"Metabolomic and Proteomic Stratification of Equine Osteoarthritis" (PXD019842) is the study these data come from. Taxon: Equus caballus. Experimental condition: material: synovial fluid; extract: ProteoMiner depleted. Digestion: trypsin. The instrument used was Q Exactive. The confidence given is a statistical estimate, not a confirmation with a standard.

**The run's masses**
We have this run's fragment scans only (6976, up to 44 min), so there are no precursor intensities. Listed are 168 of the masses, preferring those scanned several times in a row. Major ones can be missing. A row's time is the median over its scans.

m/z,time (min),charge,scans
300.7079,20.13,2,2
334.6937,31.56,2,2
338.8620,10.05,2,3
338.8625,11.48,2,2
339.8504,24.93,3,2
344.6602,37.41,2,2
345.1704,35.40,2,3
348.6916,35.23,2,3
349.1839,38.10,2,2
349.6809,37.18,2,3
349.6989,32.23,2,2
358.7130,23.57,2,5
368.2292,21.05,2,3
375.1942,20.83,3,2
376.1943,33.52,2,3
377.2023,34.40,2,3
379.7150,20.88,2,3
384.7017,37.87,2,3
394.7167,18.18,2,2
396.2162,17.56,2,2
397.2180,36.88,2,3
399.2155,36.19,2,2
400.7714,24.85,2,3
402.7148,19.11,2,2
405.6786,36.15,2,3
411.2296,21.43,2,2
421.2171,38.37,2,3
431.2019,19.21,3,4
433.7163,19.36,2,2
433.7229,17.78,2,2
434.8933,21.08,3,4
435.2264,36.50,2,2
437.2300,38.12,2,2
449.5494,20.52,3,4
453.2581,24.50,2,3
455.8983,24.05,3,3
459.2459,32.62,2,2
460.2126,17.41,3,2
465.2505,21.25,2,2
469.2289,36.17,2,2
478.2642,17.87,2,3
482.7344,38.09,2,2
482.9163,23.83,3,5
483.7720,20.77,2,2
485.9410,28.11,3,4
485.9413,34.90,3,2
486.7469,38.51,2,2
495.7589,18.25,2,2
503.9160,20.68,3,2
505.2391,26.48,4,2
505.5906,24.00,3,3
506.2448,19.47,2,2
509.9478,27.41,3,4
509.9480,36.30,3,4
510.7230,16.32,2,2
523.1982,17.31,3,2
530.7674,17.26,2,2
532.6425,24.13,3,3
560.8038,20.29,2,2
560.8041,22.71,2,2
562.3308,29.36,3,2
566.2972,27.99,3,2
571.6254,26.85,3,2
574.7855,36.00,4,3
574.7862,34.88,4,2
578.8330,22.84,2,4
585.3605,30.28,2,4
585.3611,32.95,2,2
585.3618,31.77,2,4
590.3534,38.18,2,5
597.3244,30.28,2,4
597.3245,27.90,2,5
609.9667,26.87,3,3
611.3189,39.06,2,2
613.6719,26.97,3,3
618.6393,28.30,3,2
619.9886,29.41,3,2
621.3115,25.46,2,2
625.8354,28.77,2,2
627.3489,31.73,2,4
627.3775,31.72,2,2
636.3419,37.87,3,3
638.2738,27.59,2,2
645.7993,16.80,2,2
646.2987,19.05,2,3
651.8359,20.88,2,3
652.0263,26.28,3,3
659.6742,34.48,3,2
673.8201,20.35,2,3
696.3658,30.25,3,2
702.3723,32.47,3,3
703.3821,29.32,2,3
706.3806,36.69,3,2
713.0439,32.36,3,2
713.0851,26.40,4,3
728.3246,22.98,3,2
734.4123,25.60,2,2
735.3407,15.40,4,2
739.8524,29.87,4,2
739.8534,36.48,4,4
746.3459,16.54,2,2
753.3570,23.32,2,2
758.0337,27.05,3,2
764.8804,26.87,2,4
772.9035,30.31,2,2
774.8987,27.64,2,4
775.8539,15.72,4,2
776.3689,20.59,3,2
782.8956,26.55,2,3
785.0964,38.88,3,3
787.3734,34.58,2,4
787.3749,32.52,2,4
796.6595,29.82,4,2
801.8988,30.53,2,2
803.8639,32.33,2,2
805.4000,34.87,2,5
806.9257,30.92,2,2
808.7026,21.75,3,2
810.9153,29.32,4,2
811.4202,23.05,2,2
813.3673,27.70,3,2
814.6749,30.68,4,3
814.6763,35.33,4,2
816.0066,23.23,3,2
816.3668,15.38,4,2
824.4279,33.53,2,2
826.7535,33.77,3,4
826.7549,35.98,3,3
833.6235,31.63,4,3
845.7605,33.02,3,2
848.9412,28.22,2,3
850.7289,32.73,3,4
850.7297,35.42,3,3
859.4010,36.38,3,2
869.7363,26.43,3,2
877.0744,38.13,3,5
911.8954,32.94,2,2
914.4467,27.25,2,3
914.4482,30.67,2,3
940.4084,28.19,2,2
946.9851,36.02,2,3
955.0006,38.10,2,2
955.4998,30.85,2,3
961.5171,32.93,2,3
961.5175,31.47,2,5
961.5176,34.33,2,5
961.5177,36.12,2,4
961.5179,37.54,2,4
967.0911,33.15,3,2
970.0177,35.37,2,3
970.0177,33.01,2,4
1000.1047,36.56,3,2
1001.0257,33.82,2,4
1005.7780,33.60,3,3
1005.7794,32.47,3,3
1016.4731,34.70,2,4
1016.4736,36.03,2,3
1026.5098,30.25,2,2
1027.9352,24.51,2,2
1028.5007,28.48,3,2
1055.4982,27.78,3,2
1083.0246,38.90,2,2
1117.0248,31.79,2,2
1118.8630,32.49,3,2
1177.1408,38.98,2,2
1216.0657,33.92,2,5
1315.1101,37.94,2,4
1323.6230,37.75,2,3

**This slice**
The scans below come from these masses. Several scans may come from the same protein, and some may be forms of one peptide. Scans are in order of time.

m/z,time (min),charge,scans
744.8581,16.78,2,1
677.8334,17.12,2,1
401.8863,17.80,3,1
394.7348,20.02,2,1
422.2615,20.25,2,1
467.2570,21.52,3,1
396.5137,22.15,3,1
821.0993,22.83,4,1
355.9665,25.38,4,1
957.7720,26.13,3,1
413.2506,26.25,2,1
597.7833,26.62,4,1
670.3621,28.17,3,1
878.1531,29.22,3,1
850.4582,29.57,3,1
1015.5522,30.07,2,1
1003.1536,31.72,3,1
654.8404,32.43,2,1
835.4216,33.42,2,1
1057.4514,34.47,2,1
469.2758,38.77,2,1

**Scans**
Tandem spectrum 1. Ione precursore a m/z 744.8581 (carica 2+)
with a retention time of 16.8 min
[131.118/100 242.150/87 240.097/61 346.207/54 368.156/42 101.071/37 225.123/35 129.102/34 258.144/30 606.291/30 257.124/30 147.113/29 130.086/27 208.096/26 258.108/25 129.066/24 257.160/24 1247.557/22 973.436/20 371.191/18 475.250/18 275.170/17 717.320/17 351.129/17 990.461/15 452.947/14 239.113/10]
Fragment annotation: imm. Q = 101.071, y(1)-H2O = 129.102, y(1)-NH3 = 130.086, y(1) = 147.113, b(2)-NH3 = 225.123, QE-H2O internal = 240.097, b(2) = 242.150, QQ internal = 257.124, y(2)-H2O = 257.160, QE internal = 258.108, y(2)-NH3 = 258.144, y(2) = 275.170, y(3) = 346.207, b(3) = 371.191, y(4) = 475.250, y(5) = 606.291, y(6)-NH3 = 717.320, y(8)-NH3 = 973.436, y(8) = 990.461, y(10) = 1247.557
Best match: LQEQQQQMEAQK
Conf.: very high

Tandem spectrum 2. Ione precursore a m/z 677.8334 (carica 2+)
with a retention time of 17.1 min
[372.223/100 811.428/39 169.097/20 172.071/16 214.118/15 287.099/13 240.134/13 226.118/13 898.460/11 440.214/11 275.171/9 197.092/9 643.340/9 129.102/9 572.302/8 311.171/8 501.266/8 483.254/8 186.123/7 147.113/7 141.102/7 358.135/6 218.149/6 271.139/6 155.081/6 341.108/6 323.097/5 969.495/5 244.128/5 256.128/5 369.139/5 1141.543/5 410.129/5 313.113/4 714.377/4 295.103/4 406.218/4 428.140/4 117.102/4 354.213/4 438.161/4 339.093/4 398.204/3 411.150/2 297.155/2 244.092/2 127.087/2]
Fragment annotation: PG-CO internal = 127.087, y(1)-H2O = 129.102, PA-CO internal = 141.102, y(1) = 147.113, PG internal = 155.081, PA internal = 169.097, NG internal = 172.071, a(2) = 186.123, b(2)-NH3 = 197.092, b(2) = 214.118, y(2) = 218.149, PGA internal = 226.118, PAA internal = 240.134, GDA internal = 244.092, ASP internal = 256.128, b(3) = 271.139, y(3) = 275.171, NGD internal = 287.099, PAAA internal = 311.171, y(4)-H2O = 354.213, NGDA internal = 358.135, b(4)-NH3 = 369.139, y(4) = 372.223, y(9) 2+ = 406.218, PAAAE internal = 440.214, y(5)-H2O = 483.254, y(5) = 501.266, y(6) = 572.302, y(7) = 643.340, y(8) = 714.377, y(9) = 811.428, y(10) = 898.460, y(11) = 969.495, y(13) = 1141.543
Best match: VNGDASPAAAEPGAK
Conf.: very high

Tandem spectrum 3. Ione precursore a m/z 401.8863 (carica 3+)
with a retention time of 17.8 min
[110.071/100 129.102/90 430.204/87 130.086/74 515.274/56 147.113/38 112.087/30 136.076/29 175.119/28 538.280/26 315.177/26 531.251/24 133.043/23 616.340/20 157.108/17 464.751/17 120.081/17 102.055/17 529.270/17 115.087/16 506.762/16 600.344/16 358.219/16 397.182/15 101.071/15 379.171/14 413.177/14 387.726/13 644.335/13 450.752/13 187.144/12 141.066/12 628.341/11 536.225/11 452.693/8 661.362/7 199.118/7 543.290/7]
Fragment annotation: imm. Q = 101.071, imm. E = 102.055, imm. R-NH3 = 112.087, y(1)-H2O = 129.102, y(1)-NH3 = 130.086, y(1) = 147.113, b(3) = 315.177, y(6) 2+ = 387.726, b(4)-NH3 = 413.177, b(4) = 430.204, b(8) 2+ = 464.751, y(9)-H2O 2+ = 515.274, b(9) 2+ = 529.270, b(5) = 531.251, y(4)-NH3 = 543.290, a(6) = 616.340, b(6) = 644.335
Best match: RSADTLRQEK
Conf.: very high

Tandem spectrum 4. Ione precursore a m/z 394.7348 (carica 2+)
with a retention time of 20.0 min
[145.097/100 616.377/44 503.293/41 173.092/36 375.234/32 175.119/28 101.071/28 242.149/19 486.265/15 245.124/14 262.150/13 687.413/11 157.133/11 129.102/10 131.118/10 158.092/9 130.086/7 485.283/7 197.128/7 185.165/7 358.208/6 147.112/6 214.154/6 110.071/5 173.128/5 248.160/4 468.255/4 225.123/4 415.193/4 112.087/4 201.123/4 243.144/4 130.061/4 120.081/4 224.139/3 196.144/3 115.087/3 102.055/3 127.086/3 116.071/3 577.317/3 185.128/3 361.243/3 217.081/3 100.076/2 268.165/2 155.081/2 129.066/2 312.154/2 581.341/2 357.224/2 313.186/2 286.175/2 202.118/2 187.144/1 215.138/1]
Fragment annotation: imm. Q = 101.071, imm. R-NH3 = 112.087, a(2) = 145.097, b(2)-H2O = 155.081, AL-CO internal = 157.133, y(1)-NH3 = 158.092, b(2) = 173.092, LS-CO internal = 173.128, y(1) = 175.119, AL internal = 185.128, LS internal = 201.123, LQ-CO internal = 214.154, LQ internal = 242.149, y(4)-H2O 2+ = 243.144, y(2)-NH3 = 245.124, y(2) = 262.150, b(3)-H2O = 268.165, b(3) = 286.175, ALQ internal = 313.186, y(3)-H2O = 357.224, y(3)-NH3 = 358.208, y(3) = 375.234, y(4)-H2O = 485.283, y(4)-NH3 = 486.265, y(4) = 503.293, y(5) = 616.377, y(6) = 687.413
Best match: TALQLSR
Conf.: very high

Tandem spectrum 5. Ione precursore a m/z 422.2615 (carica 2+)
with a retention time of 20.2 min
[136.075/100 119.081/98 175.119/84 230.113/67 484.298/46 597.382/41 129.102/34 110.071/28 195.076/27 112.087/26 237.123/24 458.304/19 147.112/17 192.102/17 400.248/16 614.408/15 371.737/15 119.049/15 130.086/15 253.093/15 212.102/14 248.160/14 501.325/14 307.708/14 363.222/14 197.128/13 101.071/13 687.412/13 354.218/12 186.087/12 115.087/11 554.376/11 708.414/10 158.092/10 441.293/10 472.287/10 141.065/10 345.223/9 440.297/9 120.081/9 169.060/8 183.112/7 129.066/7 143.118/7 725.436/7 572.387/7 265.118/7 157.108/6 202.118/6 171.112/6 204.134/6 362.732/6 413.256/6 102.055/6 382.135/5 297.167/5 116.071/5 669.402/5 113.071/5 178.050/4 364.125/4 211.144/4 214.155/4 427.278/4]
Fragment annotation: imm. R-NH3 = 112.087, a(2) = 115.087, y(1)-H2O = 157.108, y(1)-NH3 = 158.092, y(1) = 175.119, a(3) = 202.118, b(3)-H2O = 212.102, b(3) = 230.113, y(5) 2+ = 307.708, y(3) = 345.223, prec-H2O 2+ = 413.256, LRLG internal = 440.297, y(4)-NH3 = 484.298, y(4) = 501.325, y(5)-NH3 = 597.382, y(5) = 614.408, b(7) = 669.402
Best match: AASLRLGR
Conf.: high

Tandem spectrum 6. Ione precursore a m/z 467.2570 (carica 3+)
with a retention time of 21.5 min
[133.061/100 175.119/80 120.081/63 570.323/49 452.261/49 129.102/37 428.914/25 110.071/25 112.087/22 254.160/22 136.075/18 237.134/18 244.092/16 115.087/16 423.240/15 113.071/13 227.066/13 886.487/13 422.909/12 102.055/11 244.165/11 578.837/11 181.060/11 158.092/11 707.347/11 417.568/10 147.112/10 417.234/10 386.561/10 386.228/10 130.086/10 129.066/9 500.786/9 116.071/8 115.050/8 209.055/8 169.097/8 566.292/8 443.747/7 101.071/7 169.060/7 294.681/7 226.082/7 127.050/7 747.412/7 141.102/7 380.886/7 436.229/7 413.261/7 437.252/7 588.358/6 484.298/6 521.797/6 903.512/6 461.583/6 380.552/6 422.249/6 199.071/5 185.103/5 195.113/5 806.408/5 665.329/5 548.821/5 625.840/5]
Fragment annotation: imm. Q = 101.071, imm. R-NH3 = 112.087, imm. F = 120.081, y(1)-NH3 = 158.092, y(1) = 175.119, b(2)-H2O = 226.082, b(2)-NH3 = 227.066, b(2) = 244.092, y(5) 2+ = 294.681, y(10) 3+ = 386.228, y(10) 3+ 13C = 386.561, y(3)-NH3 = 413.261, PRPA internal = 422.249, y(11) 3+ = 428.914, y(8)-NH3 2+ = 443.747, y(8) 2+ = 452.261, prec-NH3 3+ = 461.583, y(4)-NH3 = 484.298, y(9)-NH3 2+ = 521.797, y(10)-NH3 2+ = 570.323, y(10) 2+ = 578.837, y(5) = 588.358, b(6) = 665.329, y(8)-NH3 = 886.487, y(8) = 903.512
Best match: DQPRPAFSAVRR
Conf.: high

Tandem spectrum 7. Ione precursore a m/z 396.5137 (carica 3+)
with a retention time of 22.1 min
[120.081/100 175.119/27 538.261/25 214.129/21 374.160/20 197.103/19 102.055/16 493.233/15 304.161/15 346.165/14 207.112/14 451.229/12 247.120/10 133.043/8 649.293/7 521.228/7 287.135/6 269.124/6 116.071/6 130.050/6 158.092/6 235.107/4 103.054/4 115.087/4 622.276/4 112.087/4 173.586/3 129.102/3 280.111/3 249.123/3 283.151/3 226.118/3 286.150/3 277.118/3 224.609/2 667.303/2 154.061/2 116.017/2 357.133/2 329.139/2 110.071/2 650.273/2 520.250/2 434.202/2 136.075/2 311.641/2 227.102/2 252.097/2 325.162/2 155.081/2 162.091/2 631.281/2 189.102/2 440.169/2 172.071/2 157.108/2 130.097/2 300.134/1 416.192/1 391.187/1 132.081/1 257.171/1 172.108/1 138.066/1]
Fragment annotation: imm. E = 102.055, imm. R-NH3 = 112.087, imm. F = 120.081, imm. C(cam) = 133.043, y(1)-H2O = 157.108, y(1)-NH3 = 158.092, y(1) = 175.119, b(2)-NH3 = 197.103, SF-CO internal = 207.112, b(2) = 214.129, y(3) 2+ = 226.118, SF internal = 235.107, FE-CO internal = 249.123, FE internal = 277.118, y(2)-H2O = 286.150, y(2)-NH3 = 287.135, y(2) = 304.161, a(3) = 346.165, b(3)-NH3 = 357.133, b(3) = 374.160, y(3)-NH3 = 434.202, y(3) = 451.229, a(4) = 493.233, y(4)-H2O = 520.250, b(4) = 521.228, y(4) = 538.261, a(5) = 622.276, y(5)-H2O = 649.293, b(5) = 650.273, y(5) = 667.303
Best match: GRC(cam)FESFER
Conf.: very high

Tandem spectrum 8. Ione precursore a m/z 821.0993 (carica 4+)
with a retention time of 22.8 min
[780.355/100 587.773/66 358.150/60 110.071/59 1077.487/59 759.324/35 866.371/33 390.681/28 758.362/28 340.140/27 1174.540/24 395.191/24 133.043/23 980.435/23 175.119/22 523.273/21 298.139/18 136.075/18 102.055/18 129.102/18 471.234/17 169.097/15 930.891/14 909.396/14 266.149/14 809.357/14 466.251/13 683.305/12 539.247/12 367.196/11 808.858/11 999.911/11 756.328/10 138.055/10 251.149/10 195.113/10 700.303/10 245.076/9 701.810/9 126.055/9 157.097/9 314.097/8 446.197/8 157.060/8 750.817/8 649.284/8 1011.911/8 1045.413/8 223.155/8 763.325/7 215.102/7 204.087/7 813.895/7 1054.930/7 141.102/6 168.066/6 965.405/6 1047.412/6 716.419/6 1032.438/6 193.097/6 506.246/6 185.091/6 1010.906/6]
Fragment annotation: imm. E = 102.055, imm. H = 110.071, imm. C(cam) = 133.043, imm. Y = 136.075, PA-CO internal = 141.102, SP-CO internal = 157.097, PA internal = 169.097, y(1) = 175.119, SP internal = 185.091, a(2) = 193.097, PP internal = 195.113, VD internal = 215.102, HL-CO internal = 223.155, DE internal = 245.076, HL internal = 251.149, PPA internal = 266.149, PAE internal = 298.139, b(3)-H2O = 340.140, b(3) = 358.150, y(7) 2+ = 390.681, PPAE internal = 395.191, y(8)-H2O 2+ = 446.197, y(4) = 466.251, b(4) = 471.234, y(5)-NH3 = 506.246, y(5) = 523.273, y(10) 2+ = 539.247, y(11) 2+ = 587.773, y(6) = 683.305, b(6) = 700.303, b(12) 2+ = 701.810, b(13)-NH3 2+ = 750.817, b(13) 2+ = 759.324, y(7)-NH3 = 763.325, y(7) = 780.355, b(14) 2+ = 808.858, b(14) 2+ 13C = 809.357, b(15) 2+ = 866.371, y(8) = 909.396, b(16) 2+ = 930.891, y(9) = 980.435, b(17) 2+ = 1010.906, b(18)-H2O 2+ = 1045.413, y(10) = 1077.487, y(11) = 1174.540
Best match: GYHLNDEGTRC(cam)VDVDEC(cam)SPPAEPC(cam)GPGHR
Conf.: very high

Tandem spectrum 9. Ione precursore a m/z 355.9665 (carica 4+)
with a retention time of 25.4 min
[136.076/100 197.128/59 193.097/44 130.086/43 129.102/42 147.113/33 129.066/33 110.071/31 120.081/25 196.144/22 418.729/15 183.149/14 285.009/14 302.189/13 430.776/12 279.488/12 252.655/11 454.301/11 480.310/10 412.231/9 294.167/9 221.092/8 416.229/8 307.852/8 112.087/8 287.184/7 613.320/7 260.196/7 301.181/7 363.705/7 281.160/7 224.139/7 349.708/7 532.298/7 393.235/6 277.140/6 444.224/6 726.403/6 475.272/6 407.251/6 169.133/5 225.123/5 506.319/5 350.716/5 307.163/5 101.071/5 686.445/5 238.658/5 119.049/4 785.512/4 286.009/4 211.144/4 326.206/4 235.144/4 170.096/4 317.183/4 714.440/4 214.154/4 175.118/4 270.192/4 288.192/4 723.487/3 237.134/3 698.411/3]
Fragment annotation: a(1) = 101.071, imm. H = 110.071, imm. R-NH3 = 112.087, y(1)-H2O = 129.102, y(1)-NH3 = 130.086, imm. Y = 136.076, y(1) = 147.113, a(2) = 214.154, b(2)-H2O = 224.139, b(2)-NH3 = 225.123, y(2) = 260.196, b(3)-H2O = 281.160, VHR internal = 393.235, HRL internal = 407.251, b(7)-H2O 2+ = 418.729, y(7) 2+ = 430.776, b(4)-H2O = 444.224, y(4) = 454.301, b(8)-H2O 2+ = 475.272, y(8) 2+ = 480.310, VHRL internal = 506.319, y(6) = 723.487
Best match: QIGYVHRLPPLK
Conf.: very high

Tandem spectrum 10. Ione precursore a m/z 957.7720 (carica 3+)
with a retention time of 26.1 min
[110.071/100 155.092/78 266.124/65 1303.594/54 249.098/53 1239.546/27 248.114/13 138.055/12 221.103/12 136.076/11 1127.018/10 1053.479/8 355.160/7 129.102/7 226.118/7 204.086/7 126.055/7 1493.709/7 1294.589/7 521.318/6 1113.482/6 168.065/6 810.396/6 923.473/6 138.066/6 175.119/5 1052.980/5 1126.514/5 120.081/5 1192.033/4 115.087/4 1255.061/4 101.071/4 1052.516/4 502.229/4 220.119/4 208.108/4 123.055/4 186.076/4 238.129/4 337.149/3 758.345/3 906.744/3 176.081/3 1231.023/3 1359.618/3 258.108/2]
Fragment annotation: imm. Q = 101.071, imm. H = 110.071, imm. F = 120.081, y(1)-H2O = 129.102, imm. Y = 136.076, QP internal = 226.118, a(2) = 238.129, b(2)-H2O = 248.114, b(2)-NH3 = 249.098, QE internal = 258.108, b(2) = 266.124, PQE-H2O internal = 337.149, PQE internal = 355.160, PQEF internal = 502.229, y(4) = 521.318, y(6) = 810.396, y(7) = 923.473, y(8) = 1052.516, y(17) 2+ = 1052.980, y(17) 2+ 13C = 1053.479, y(18) 2+ = 1126.514, y(18) 2+ 13C = 1127.018, y(20) 2+ = 1255.061, y(21)-H2O 2+ = 1294.589, y(21) 2+ = 1303.594, y(12) = 1493.709
Best match: HQPQEFPTYVEPTNEEIC(cam)EAFRK plus a sodium ion in place of a proton (+21.982 Da), site not determined
Conf.: low

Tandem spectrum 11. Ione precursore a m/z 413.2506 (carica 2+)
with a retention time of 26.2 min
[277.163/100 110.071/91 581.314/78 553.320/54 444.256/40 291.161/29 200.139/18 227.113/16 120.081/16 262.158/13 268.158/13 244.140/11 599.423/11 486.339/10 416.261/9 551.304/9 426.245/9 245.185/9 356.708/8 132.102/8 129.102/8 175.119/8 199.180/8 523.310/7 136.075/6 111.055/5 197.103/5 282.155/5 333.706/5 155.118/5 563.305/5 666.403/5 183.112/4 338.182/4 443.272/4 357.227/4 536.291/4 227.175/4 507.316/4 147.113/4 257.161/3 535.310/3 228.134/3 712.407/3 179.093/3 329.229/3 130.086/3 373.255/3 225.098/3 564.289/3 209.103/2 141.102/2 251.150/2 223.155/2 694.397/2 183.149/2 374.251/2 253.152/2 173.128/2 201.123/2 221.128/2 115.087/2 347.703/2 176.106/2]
Fragment annotation: imm. H = 110.071, y(1) = 132.102, LS-CO internal = 173.128, LS-H2O internal = 183.112, SH-CO internal = 197.103, LS internal = 201.123, HL-CO internal = 223.155, SH internal = 225.098, b(2)-NH3 = 227.113, y(2)-H2O = 227.175, b(2) = 244.140, y(2) = 245.185, HL internal = 251.150, b(5)-H2O 2+ = 282.155, b(5) 2+ = 291.161, a(3) = 329.229, LSH internal = 338.182, b(6) 2+ = 347.703, b(3) = 357.227, a(4) = 416.261, b(4)-H2O = 426.245, b(4) = 444.256, a(5) = 553.320, b(5)-H2O = 563.305, b(5)-NH3 = 564.289, b(5) = 581.314, a(6) = 666.403, b(6) = 694.397
Best match: SRLSHLI
Conf.: high

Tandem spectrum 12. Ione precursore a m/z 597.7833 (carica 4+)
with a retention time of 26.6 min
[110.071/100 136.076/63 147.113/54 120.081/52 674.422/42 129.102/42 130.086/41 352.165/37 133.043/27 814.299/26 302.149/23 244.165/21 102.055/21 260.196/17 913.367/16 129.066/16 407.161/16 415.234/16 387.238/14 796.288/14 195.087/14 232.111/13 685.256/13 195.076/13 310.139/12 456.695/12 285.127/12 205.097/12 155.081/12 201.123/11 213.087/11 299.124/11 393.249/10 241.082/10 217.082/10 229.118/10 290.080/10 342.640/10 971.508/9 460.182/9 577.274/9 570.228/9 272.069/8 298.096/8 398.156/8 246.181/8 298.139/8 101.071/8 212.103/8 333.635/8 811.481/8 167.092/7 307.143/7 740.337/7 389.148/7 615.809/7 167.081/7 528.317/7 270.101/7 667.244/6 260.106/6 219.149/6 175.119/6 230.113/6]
Fragment annotation: a(1) = 101.071, imm. E = 102.055, imm. H = 110.071, imm. F = 120.081, y(1)-H2O = 129.102, y(1)-NH3 = 130.086, imm. C(cam) = 133.043, imm. Y = 136.076, y(1) = 147.113, PG internal = 155.081, GH-CO internal = 167.092, GH internal = 195.087, EV-CO internal = 201.123, GF internal = 205.097, SE internal = 217.082, EV internal = 229.118, a(2) = 230.113, C(cam)V-CO internal = 232.111, b(2)-NH3 = 241.082, C(cam)V internal = 260.106, y(2) = 260.196, C(cam)H-CO internal = 270.101, EC(cam)-H2O internal = 272.069, EC(cam) internal = 290.080, C(cam)H internal = 298.096, b(5)-H2O 2+ = 299.124, PGF internal = 302.149, b(6)-H2O 2+ = 342.640, VEC(cam) internal = 389.148, b(7)-H2O 2+ = 407.161, PGFL internal = 415.234, b(8)-H2O 2+ = 456.695, b(4)-H2O = 460.182, PGFLL internal = 528.317, y(10) 2+ = 615.809, y(6) = 674.422, b(6)-NH3 = 685.256, y(7) = 811.481, b(7)-NH3 = 814.299, b(8)-NH3 = 913.367, y(8) = 971.508
Best match: QEYGHSEVVEC(cam)VC(cam)HPGFLLK
Conf.: high

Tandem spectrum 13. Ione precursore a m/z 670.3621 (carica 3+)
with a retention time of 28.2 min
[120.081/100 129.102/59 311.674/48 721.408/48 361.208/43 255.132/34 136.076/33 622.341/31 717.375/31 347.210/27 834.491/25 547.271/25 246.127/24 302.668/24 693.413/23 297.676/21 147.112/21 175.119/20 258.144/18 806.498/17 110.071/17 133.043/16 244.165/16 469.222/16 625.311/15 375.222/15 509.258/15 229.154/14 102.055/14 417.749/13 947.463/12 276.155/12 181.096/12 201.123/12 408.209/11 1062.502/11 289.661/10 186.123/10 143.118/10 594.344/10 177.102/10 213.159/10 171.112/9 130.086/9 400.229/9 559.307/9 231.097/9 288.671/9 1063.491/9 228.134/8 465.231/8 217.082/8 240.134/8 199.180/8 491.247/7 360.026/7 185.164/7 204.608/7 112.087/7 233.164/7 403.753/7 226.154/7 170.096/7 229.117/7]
Fragment annotation: imm. E = 102.055, imm. H = 110.071, imm. R-NH3 = 112.087, y(1)-H2O = 129.102, y(1)-NH3 = 130.086, GL-CO internal = 143.118, y(1) = 147.112, GL internal = 171.112, LV-CO internal = 185.164, LD-CO internal = 201.123, b(3) 2+ = 204.608, LV internal = 213.159, DT internal = 217.082, GLG internal = 228.134, LD internal = 229.117, TE internal = 231.097, b(4)-H2O 2+ = 246.127, b(4) 2+ = 255.132, y(2)-H2O = 258.144, y(2) = 276.155, b(5)-H2O 2+ = 302.668, b(5) 2+ = 311.674, b(6) 2+ = 361.208, y(3) = 375.222, b(3) = 408.209, b(7) 2+ = 417.749, y(9)-H2O 2+ = 465.231, b(4)-H2O = 491.247, b(4) = 509.258, y(5) = 547.271, a(5) = 594.344, b(5) = 622.341, a(6) = 693.413, y(7) = 717.375, b(6) = 721.408, a(7) = 806.498, b(7) = 834.491, y(9) = 947.463, y(10) = 1062.502
Best match: RNHTLVLLDTEGLGDVEK
Conf.: very high

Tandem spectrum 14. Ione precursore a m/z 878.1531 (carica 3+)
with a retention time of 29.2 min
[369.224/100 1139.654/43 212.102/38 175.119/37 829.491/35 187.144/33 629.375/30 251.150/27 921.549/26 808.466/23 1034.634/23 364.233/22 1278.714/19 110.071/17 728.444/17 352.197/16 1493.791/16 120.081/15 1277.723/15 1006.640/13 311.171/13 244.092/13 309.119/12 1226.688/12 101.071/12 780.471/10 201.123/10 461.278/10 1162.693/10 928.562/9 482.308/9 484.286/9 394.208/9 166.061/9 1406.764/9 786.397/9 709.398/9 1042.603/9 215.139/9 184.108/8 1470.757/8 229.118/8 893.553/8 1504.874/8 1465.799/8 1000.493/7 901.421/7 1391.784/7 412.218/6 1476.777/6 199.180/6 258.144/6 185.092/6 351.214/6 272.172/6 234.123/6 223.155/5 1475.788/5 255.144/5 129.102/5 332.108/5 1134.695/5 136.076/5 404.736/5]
Fragment annotation: imm. Q = 101.071, imm. F = 120.081, y(1) = 175.119, PN-CO internal = 184.108, SP internal = 185.092, a(2) = 201.123, PN internal = 212.102, b(2) = 229.118, QD internal = 244.092, y(2)-NH3 = 255.144, y(2) = 272.172, PNV internal = 311.171, DES internal = 332.108, y(3)-H2O = 351.214, y(3)-NH3 = 352.197, y(3) = 369.224, b(7) 2+ = 404.736, PNVT internal = 412.218, b(8) 2+ = 461.278, y(4) = 482.308, b(4) = 484.286, y(5) = 629.375, b(6) = 709.398, y(6) = 728.444, a(7) = 780.471, b(7) = 808.466, y(7) = 829.491, a(8) = 893.553, b(8) = 921.549, y(8) = 928.562, a(9) = 1006.640, b(9) = 1034.634, y(9) = 1042.603, a(10) = 1134.695, y(10) = 1139.654, b(10) = 1162.693, y(11) = 1226.688, b(11) = 1277.723, b(12) = 1406.764, a(13) = 1465.799, y(13) = 1470.757, b(13)-H2O = 1475.788, b(13)-NH3 = 1476.777, b(13) = 1493.791
Best match: VEVRPQVLIQDESPNVTVFIPPR
Conf.: very high

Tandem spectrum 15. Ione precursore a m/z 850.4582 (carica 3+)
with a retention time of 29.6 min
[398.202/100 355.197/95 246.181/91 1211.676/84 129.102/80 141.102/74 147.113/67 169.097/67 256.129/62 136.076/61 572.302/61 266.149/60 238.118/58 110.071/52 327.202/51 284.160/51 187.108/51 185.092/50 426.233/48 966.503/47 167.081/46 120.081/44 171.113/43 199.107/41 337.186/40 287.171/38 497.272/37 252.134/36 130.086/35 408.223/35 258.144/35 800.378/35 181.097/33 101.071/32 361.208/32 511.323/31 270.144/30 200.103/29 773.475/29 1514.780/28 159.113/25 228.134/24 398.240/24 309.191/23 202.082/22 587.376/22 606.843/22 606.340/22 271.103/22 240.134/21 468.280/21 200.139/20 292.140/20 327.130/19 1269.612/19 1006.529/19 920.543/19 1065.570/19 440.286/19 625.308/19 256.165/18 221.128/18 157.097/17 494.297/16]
Fragment annotation: imm. Q = 101.071, imm. H = 110.071, imm. F = 120.081, y(1)-H2O = 129.102, y(1)-NH3 = 130.086, a(2) = 141.102, y(1) = 147.113, PS-CO internal = 157.097, SV-CO internal = 159.113, PS-H2O internal = 167.081, b(2) = 169.097, VA internal = 171.113, PT-H2O internal = 181.097, PS internal = 185.092, SV internal = 187.108, PT internal = 199.107, AQ internal = 200.103, a(3) = 228.134, b(3)-H2O = 238.118, SVA-H2O internal = 240.134, y(2) = 246.181, PTA-H2O internal = 252.134, b(3) = 256.129, SVA internal = 258.144, PSV-H2O internal = 266.149, PTA internal = 270.144, PSV internal = 284.160, PGH internal = 292.140, a(4) = 327.202, b(4)-H2O = 337.186, b(4) = 355.197, y(3) = 361.208, PTAQ internal = 398.202, a(5) = 398.240, b(5)-H2O = 408.223, b(5) = 426.233, PSVAL internal = 468.280, PTAQV internal = 497.272, y(5) = 587.376, y(11) 2+ = 606.340, y(11) 2+ 13C = 606.843, PGHFSV internal = 625.308, y(7) = 773.475, y(8) = 920.543, y(11) = 1211.676, y(14) = 1514.780
Best match: APSVALPTAQVSTDPGHFSVLLDVK
Conf.: very high

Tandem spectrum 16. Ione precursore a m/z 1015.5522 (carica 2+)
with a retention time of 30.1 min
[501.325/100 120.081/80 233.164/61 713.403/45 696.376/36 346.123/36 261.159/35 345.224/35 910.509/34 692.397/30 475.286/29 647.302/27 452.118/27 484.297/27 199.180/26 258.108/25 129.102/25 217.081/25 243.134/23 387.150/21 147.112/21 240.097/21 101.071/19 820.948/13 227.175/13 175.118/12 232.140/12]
Fragment annotation: imm. Q = 101.071, imm. F = 120.081, y(1) = 175.118, y(2) = 232.140, a(2) = 233.164, EQ-H2O internal = 240.097, LE internal = 243.134, EQ internal = 258.108, b(2) = 261.159, EQE internal = 387.150, y(4)-NH3 = 484.297, y(4) = 501.325, b(5) = 647.302, y(12) 2+ = 692.397, y(6)-NH3 = 696.376, y(6) = 713.403, y(14) 2+ = 820.948, y(8)-NH3 = 910.509
Best match: FLEQELETITIPDLRGR
Conf.: high

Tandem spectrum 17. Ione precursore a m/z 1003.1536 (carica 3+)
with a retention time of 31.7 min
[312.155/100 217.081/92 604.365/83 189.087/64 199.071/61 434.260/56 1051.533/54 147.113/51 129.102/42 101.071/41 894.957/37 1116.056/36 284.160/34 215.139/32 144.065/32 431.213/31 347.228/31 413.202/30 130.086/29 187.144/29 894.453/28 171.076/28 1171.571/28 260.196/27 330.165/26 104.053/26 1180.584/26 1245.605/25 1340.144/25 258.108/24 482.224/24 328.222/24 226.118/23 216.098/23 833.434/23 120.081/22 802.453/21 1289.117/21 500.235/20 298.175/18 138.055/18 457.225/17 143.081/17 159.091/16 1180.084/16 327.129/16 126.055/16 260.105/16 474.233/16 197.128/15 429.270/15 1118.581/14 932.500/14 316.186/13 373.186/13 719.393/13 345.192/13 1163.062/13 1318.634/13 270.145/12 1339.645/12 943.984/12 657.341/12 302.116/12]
Fragment annotation: imm. Q = 101.071, imm. M = 104.053, y(1)-H2O = 129.102, y(1)-NH3 = 130.086, y(1) = 147.113, imm. W = 159.091, TL-CO internal = 187.144, a(2) = 189.087, TL-H2O internal = 197.128, b(2)-H2O = 199.071, TL internal = 215.139, SQ internal = 216.098, b(2) = 217.081, QE internal = 258.108, MQ internal = 260.105, y(2) = 260.196, TLT-H2O internal = 298.175, b(3)-H2O = 312.155, TLT internal = 316.186, b(3) = 330.165, y(3) = 347.228, b(4)-H2O = 413.202, b(4) = 431.213, y(4) = 434.260, b(5)-H2O = 500.235, y(6) = 604.365, y(7) = 719.393, y(8) = 833.434, y(16) 2+ = 894.453, y(16) 2+ 13C = 894.957, y(9) = 932.500, y(17) 2+ = 943.984, y(19) 2+ = 1051.533, y(20) 2+ = 1116.056, y(10) = 1118.581, y(21)-NH3 2+ = 1171.571, y(21) 2+ = 1180.084, y(21) 2+ 13C = 1180.584, y(22) 2+ = 1245.605, y(23) 2+ = 1289.117, y(24) 2+ = 1339.645, y(24) 2+ 13C = 1340.144
Best match: DTLTSMQESQVAQQARDWVNDGLSSLK
Conf.: very high

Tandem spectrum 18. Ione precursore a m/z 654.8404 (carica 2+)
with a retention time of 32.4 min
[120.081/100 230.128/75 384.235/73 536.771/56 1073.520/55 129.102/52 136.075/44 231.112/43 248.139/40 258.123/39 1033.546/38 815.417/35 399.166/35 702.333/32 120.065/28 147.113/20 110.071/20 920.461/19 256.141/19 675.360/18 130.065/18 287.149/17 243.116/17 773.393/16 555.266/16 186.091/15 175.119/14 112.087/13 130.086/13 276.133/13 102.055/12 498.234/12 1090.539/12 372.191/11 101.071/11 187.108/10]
Fragment annotation: a(1) = 101.071, y(1)-H2O = 102.055, imm. R-NH3 = 112.087, y(1) = 120.065, imm. F = 120.081, a(2) = 248.139, b(2)-H2O = 258.123, b(2) = 276.133, b(3)-NH3 = 372.191, PWD internal = 399.166, PWDV internal = 498.234, b(8)-H2O 2+ = 536.771, RPWD internal = 555.266, b(5)-NH3 = 675.360, y(6) = 773.393, y(7) = 920.461, y(8) = 1033.546, b(8)-NH3 = 1073.520, b(8) = 1090.539
Best match: QFLFRPWDVT
Conf.: very high

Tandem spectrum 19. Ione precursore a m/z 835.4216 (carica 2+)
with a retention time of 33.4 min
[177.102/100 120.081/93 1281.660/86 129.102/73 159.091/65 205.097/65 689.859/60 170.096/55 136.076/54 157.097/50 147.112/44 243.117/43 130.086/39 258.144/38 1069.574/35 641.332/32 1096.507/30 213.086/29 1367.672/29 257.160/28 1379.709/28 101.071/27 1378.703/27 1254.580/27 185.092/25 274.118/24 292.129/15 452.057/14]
Fragment annotation: imm. Q = 101.071, imm. F = 120.081, y(1)-H2O = 129.102, y(1)-NH3 = 130.086, y(1) = 147.112, SP-CO internal = 157.097, imm. W = 159.091, a(2) = 177.102, SP internal = 185.092, b(2) = 205.097, y(2)-H2O = 257.160, y(2)-NH3 = 258.144, b(3)-H2O = 274.118, b(3) = 292.129, y(10) 2+ = 641.332, y(11) 2+ = 689.859, b(10) = 1096.507, y(10) = 1281.660, y(11) = 1378.703, y(11) 13C = 1379.709
Best match: GFSPPDVFVQWLQK with a sodium ion in place of a proton (+21.982 Da); the site is not settled
Conf.: low

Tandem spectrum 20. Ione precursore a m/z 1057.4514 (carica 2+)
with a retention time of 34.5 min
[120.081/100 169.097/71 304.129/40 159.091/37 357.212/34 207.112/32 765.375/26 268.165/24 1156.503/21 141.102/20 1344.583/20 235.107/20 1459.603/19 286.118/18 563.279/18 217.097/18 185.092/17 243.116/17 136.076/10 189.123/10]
Fragment annotation: none made
Best match: unassigned

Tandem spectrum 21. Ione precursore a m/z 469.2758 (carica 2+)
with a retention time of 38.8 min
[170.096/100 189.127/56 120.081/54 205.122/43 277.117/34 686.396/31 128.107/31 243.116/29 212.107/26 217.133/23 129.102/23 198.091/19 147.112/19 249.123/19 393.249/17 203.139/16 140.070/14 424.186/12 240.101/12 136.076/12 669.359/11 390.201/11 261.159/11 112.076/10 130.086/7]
Fragment annotation: none made
Best match: none found

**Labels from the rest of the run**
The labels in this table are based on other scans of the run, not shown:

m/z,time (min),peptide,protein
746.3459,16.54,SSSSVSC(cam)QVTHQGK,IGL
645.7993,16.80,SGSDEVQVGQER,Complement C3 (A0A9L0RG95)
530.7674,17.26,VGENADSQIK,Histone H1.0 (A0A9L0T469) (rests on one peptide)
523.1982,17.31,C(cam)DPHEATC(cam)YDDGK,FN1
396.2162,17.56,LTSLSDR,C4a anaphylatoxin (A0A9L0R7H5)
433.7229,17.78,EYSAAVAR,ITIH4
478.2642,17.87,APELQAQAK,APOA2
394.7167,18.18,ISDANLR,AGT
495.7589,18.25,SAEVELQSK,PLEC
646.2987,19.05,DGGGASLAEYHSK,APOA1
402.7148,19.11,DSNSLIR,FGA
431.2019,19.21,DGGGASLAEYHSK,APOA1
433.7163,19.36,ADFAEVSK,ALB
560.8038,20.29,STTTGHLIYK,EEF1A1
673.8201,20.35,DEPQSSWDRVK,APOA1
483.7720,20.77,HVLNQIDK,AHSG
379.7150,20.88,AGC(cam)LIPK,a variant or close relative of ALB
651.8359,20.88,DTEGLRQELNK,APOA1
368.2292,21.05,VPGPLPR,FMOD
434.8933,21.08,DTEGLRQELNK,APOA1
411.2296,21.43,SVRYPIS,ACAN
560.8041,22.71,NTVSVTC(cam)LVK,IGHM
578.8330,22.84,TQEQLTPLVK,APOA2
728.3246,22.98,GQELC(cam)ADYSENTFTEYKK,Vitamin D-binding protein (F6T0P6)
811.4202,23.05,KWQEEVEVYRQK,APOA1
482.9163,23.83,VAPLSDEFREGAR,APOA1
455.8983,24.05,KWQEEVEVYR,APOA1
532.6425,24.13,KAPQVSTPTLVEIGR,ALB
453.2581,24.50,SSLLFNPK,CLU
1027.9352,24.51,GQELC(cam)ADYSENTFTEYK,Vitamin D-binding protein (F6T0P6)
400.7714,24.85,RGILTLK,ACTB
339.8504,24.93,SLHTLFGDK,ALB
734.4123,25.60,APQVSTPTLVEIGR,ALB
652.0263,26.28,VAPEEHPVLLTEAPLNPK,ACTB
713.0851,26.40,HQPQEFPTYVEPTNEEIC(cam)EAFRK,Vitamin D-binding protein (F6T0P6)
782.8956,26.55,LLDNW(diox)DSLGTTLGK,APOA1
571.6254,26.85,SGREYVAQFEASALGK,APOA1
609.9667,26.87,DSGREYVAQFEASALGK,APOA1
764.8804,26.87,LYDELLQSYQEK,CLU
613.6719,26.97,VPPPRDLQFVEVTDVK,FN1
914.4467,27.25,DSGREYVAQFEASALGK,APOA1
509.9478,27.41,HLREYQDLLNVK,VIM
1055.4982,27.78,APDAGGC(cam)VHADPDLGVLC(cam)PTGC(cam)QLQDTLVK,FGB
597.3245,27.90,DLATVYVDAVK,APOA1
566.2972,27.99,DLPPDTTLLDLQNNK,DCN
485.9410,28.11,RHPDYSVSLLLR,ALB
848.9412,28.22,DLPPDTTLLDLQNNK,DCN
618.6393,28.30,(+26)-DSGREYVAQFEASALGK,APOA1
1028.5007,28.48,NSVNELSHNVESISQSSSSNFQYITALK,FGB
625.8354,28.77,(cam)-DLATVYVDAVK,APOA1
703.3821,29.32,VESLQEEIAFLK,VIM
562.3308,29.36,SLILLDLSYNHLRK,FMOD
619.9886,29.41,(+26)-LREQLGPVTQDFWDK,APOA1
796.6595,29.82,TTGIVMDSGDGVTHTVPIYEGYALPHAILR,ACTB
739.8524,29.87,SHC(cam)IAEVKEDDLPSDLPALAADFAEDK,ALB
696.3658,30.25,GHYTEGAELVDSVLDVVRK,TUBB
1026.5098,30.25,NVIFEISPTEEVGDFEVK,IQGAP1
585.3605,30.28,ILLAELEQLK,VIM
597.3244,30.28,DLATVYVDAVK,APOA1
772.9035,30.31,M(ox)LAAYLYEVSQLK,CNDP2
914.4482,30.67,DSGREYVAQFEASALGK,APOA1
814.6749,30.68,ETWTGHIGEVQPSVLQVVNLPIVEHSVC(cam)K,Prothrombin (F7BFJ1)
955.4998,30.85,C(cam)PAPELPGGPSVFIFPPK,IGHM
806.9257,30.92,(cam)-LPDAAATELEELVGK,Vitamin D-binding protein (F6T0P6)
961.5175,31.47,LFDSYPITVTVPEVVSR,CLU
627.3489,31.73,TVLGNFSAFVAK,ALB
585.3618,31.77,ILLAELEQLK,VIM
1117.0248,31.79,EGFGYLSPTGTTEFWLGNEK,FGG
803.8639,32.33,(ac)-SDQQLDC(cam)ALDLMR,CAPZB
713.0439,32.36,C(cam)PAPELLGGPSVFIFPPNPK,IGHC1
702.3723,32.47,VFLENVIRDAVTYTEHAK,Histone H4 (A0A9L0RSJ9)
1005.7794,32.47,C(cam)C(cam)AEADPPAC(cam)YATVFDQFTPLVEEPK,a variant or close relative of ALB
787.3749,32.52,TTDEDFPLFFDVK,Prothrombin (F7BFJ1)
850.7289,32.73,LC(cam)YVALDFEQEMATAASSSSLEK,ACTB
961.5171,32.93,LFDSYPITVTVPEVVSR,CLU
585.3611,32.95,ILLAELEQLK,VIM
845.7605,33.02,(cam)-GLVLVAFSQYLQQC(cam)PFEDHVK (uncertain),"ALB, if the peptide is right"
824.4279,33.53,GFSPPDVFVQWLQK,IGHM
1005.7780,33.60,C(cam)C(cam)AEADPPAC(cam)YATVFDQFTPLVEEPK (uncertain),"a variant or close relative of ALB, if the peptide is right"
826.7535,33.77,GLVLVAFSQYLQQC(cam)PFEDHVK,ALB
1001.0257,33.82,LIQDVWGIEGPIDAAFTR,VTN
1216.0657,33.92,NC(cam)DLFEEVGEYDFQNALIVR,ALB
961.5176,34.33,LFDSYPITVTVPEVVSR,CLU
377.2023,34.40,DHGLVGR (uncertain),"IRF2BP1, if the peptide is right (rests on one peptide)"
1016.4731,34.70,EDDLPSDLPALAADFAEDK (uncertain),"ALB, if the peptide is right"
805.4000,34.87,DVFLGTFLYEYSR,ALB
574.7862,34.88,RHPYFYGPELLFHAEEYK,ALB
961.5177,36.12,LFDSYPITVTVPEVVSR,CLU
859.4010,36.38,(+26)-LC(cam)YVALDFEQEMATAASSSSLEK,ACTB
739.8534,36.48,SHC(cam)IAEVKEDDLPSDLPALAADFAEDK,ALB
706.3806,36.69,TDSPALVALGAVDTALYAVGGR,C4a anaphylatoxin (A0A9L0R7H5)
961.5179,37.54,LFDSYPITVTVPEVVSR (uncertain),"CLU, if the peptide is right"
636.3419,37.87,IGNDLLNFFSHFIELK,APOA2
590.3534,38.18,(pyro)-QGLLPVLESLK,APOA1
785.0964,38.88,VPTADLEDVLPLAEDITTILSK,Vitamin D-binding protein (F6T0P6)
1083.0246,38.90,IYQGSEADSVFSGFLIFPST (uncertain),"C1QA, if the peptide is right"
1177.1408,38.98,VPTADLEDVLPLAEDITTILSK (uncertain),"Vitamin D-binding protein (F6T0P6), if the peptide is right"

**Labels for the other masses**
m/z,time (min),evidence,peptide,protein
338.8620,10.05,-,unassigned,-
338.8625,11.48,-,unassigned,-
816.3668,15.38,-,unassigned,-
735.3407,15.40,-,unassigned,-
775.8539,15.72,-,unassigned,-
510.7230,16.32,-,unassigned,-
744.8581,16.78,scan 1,LQEQQQQMEAQK,GBP6
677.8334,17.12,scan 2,VNGDASPAAAEPGAK,MARCKS
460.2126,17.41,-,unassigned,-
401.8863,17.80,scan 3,RSADTLRQEK,FBLN1
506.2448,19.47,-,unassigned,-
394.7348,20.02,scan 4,TALQLSR,PLTP
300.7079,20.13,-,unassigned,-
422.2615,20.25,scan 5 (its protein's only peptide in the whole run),AASLRLGR,Protein Wnt (A0A9L0TGM1) (rests on one peptide)
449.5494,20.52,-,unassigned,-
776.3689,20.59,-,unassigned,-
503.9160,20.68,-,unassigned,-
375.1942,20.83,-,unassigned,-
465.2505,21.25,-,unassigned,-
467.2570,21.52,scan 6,DQPRPAFSAVRR,C1QA
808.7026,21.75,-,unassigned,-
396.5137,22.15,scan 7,GRC(cam)FESFER,SMB domain-containing protein (F6VTD3)
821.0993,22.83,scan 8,GYHLNDEGTRC(cam)VDVDEC(cam)SPPAEPC(cam)GPGHR,FBLN1
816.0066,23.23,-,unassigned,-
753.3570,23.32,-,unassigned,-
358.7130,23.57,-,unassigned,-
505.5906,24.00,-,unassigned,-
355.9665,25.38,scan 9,QIGYVHRLPPLK,hrg
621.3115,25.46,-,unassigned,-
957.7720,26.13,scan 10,"HQPQEFPTYVEPTNEEIC(cam)EAFRK, carrying a sodium ion in place of a proton (+21.982 Da) at an undetermined site (only a guess)","Vitamin D-binding protein (F6T0P6), if the peptide is right"
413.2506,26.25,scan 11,SRLSHLI,Vitamin D-binding protein (F6T0P6)
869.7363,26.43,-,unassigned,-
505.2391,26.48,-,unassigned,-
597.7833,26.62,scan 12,QEYGHSEVVEC(cam)VC(cam)HPGFLLK,CFH
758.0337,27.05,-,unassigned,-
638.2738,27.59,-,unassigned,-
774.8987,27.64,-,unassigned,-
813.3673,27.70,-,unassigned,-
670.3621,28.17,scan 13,RNHTLVLLDTEGLGDVEK,GBP6
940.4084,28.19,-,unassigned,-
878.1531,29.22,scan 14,VEVRPQVLIQDESPNVTVFIPPR,IGHM
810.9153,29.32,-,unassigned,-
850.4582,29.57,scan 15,APSVALPTAQVSTDPGHFSVLLDVK,HSPB6
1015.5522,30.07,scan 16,FLEQELETITIPDLRGR,PLTP
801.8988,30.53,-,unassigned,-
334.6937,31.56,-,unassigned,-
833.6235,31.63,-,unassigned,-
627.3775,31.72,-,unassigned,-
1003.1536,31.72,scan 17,DTLTSMQESQVAQQARDWVNDGLSSLK,APOC3
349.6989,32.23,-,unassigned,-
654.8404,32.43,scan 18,QFLFRPWDVT,UBA1
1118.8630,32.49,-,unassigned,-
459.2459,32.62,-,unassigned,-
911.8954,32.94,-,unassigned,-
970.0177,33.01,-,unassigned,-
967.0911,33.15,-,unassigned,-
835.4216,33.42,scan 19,GFSPPDVFVQWLQK with a sodium ion in place of a proton (+21.982 Da) (unlocalised) (only a guess),"IGHM, if the peptide is right"
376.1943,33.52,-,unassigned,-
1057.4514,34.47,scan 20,unassigned,-
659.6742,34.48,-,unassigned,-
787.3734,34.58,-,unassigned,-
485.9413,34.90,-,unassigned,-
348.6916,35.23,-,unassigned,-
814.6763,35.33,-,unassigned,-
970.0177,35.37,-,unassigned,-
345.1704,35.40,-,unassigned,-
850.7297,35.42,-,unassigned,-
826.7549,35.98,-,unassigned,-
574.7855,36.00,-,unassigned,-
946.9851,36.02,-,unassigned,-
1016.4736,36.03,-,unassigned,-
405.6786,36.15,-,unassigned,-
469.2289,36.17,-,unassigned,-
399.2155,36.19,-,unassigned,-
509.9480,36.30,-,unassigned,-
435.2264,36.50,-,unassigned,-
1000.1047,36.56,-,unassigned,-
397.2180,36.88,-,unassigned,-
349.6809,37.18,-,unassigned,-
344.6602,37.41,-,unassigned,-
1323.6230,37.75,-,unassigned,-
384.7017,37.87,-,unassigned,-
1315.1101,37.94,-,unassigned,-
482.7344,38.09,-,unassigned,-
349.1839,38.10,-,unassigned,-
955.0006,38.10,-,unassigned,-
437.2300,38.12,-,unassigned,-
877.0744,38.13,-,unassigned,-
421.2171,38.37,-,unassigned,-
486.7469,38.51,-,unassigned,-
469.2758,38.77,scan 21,unassigned,-
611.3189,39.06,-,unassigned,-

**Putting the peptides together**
- Scans 1 and 13: 2 peptides of Guanylate binding protein family member 6 (GBP6, A0A3Q2LTG3). These scans cover residues 89-106 and 509-520 of its 629 residues.
- Scans 3 and 8: 2 peptides of Fibulin-1 (FBLN1, A0A3Q2GXX5). These scans cover residues 346-374 and 564-573 of its 705 residues.
- Scans 4 and 16: 2 peptides of Phospholipid transfer protein (PLTP, F7CR03). These scans cover residues 92-108 and 178-184 of its 547 residues.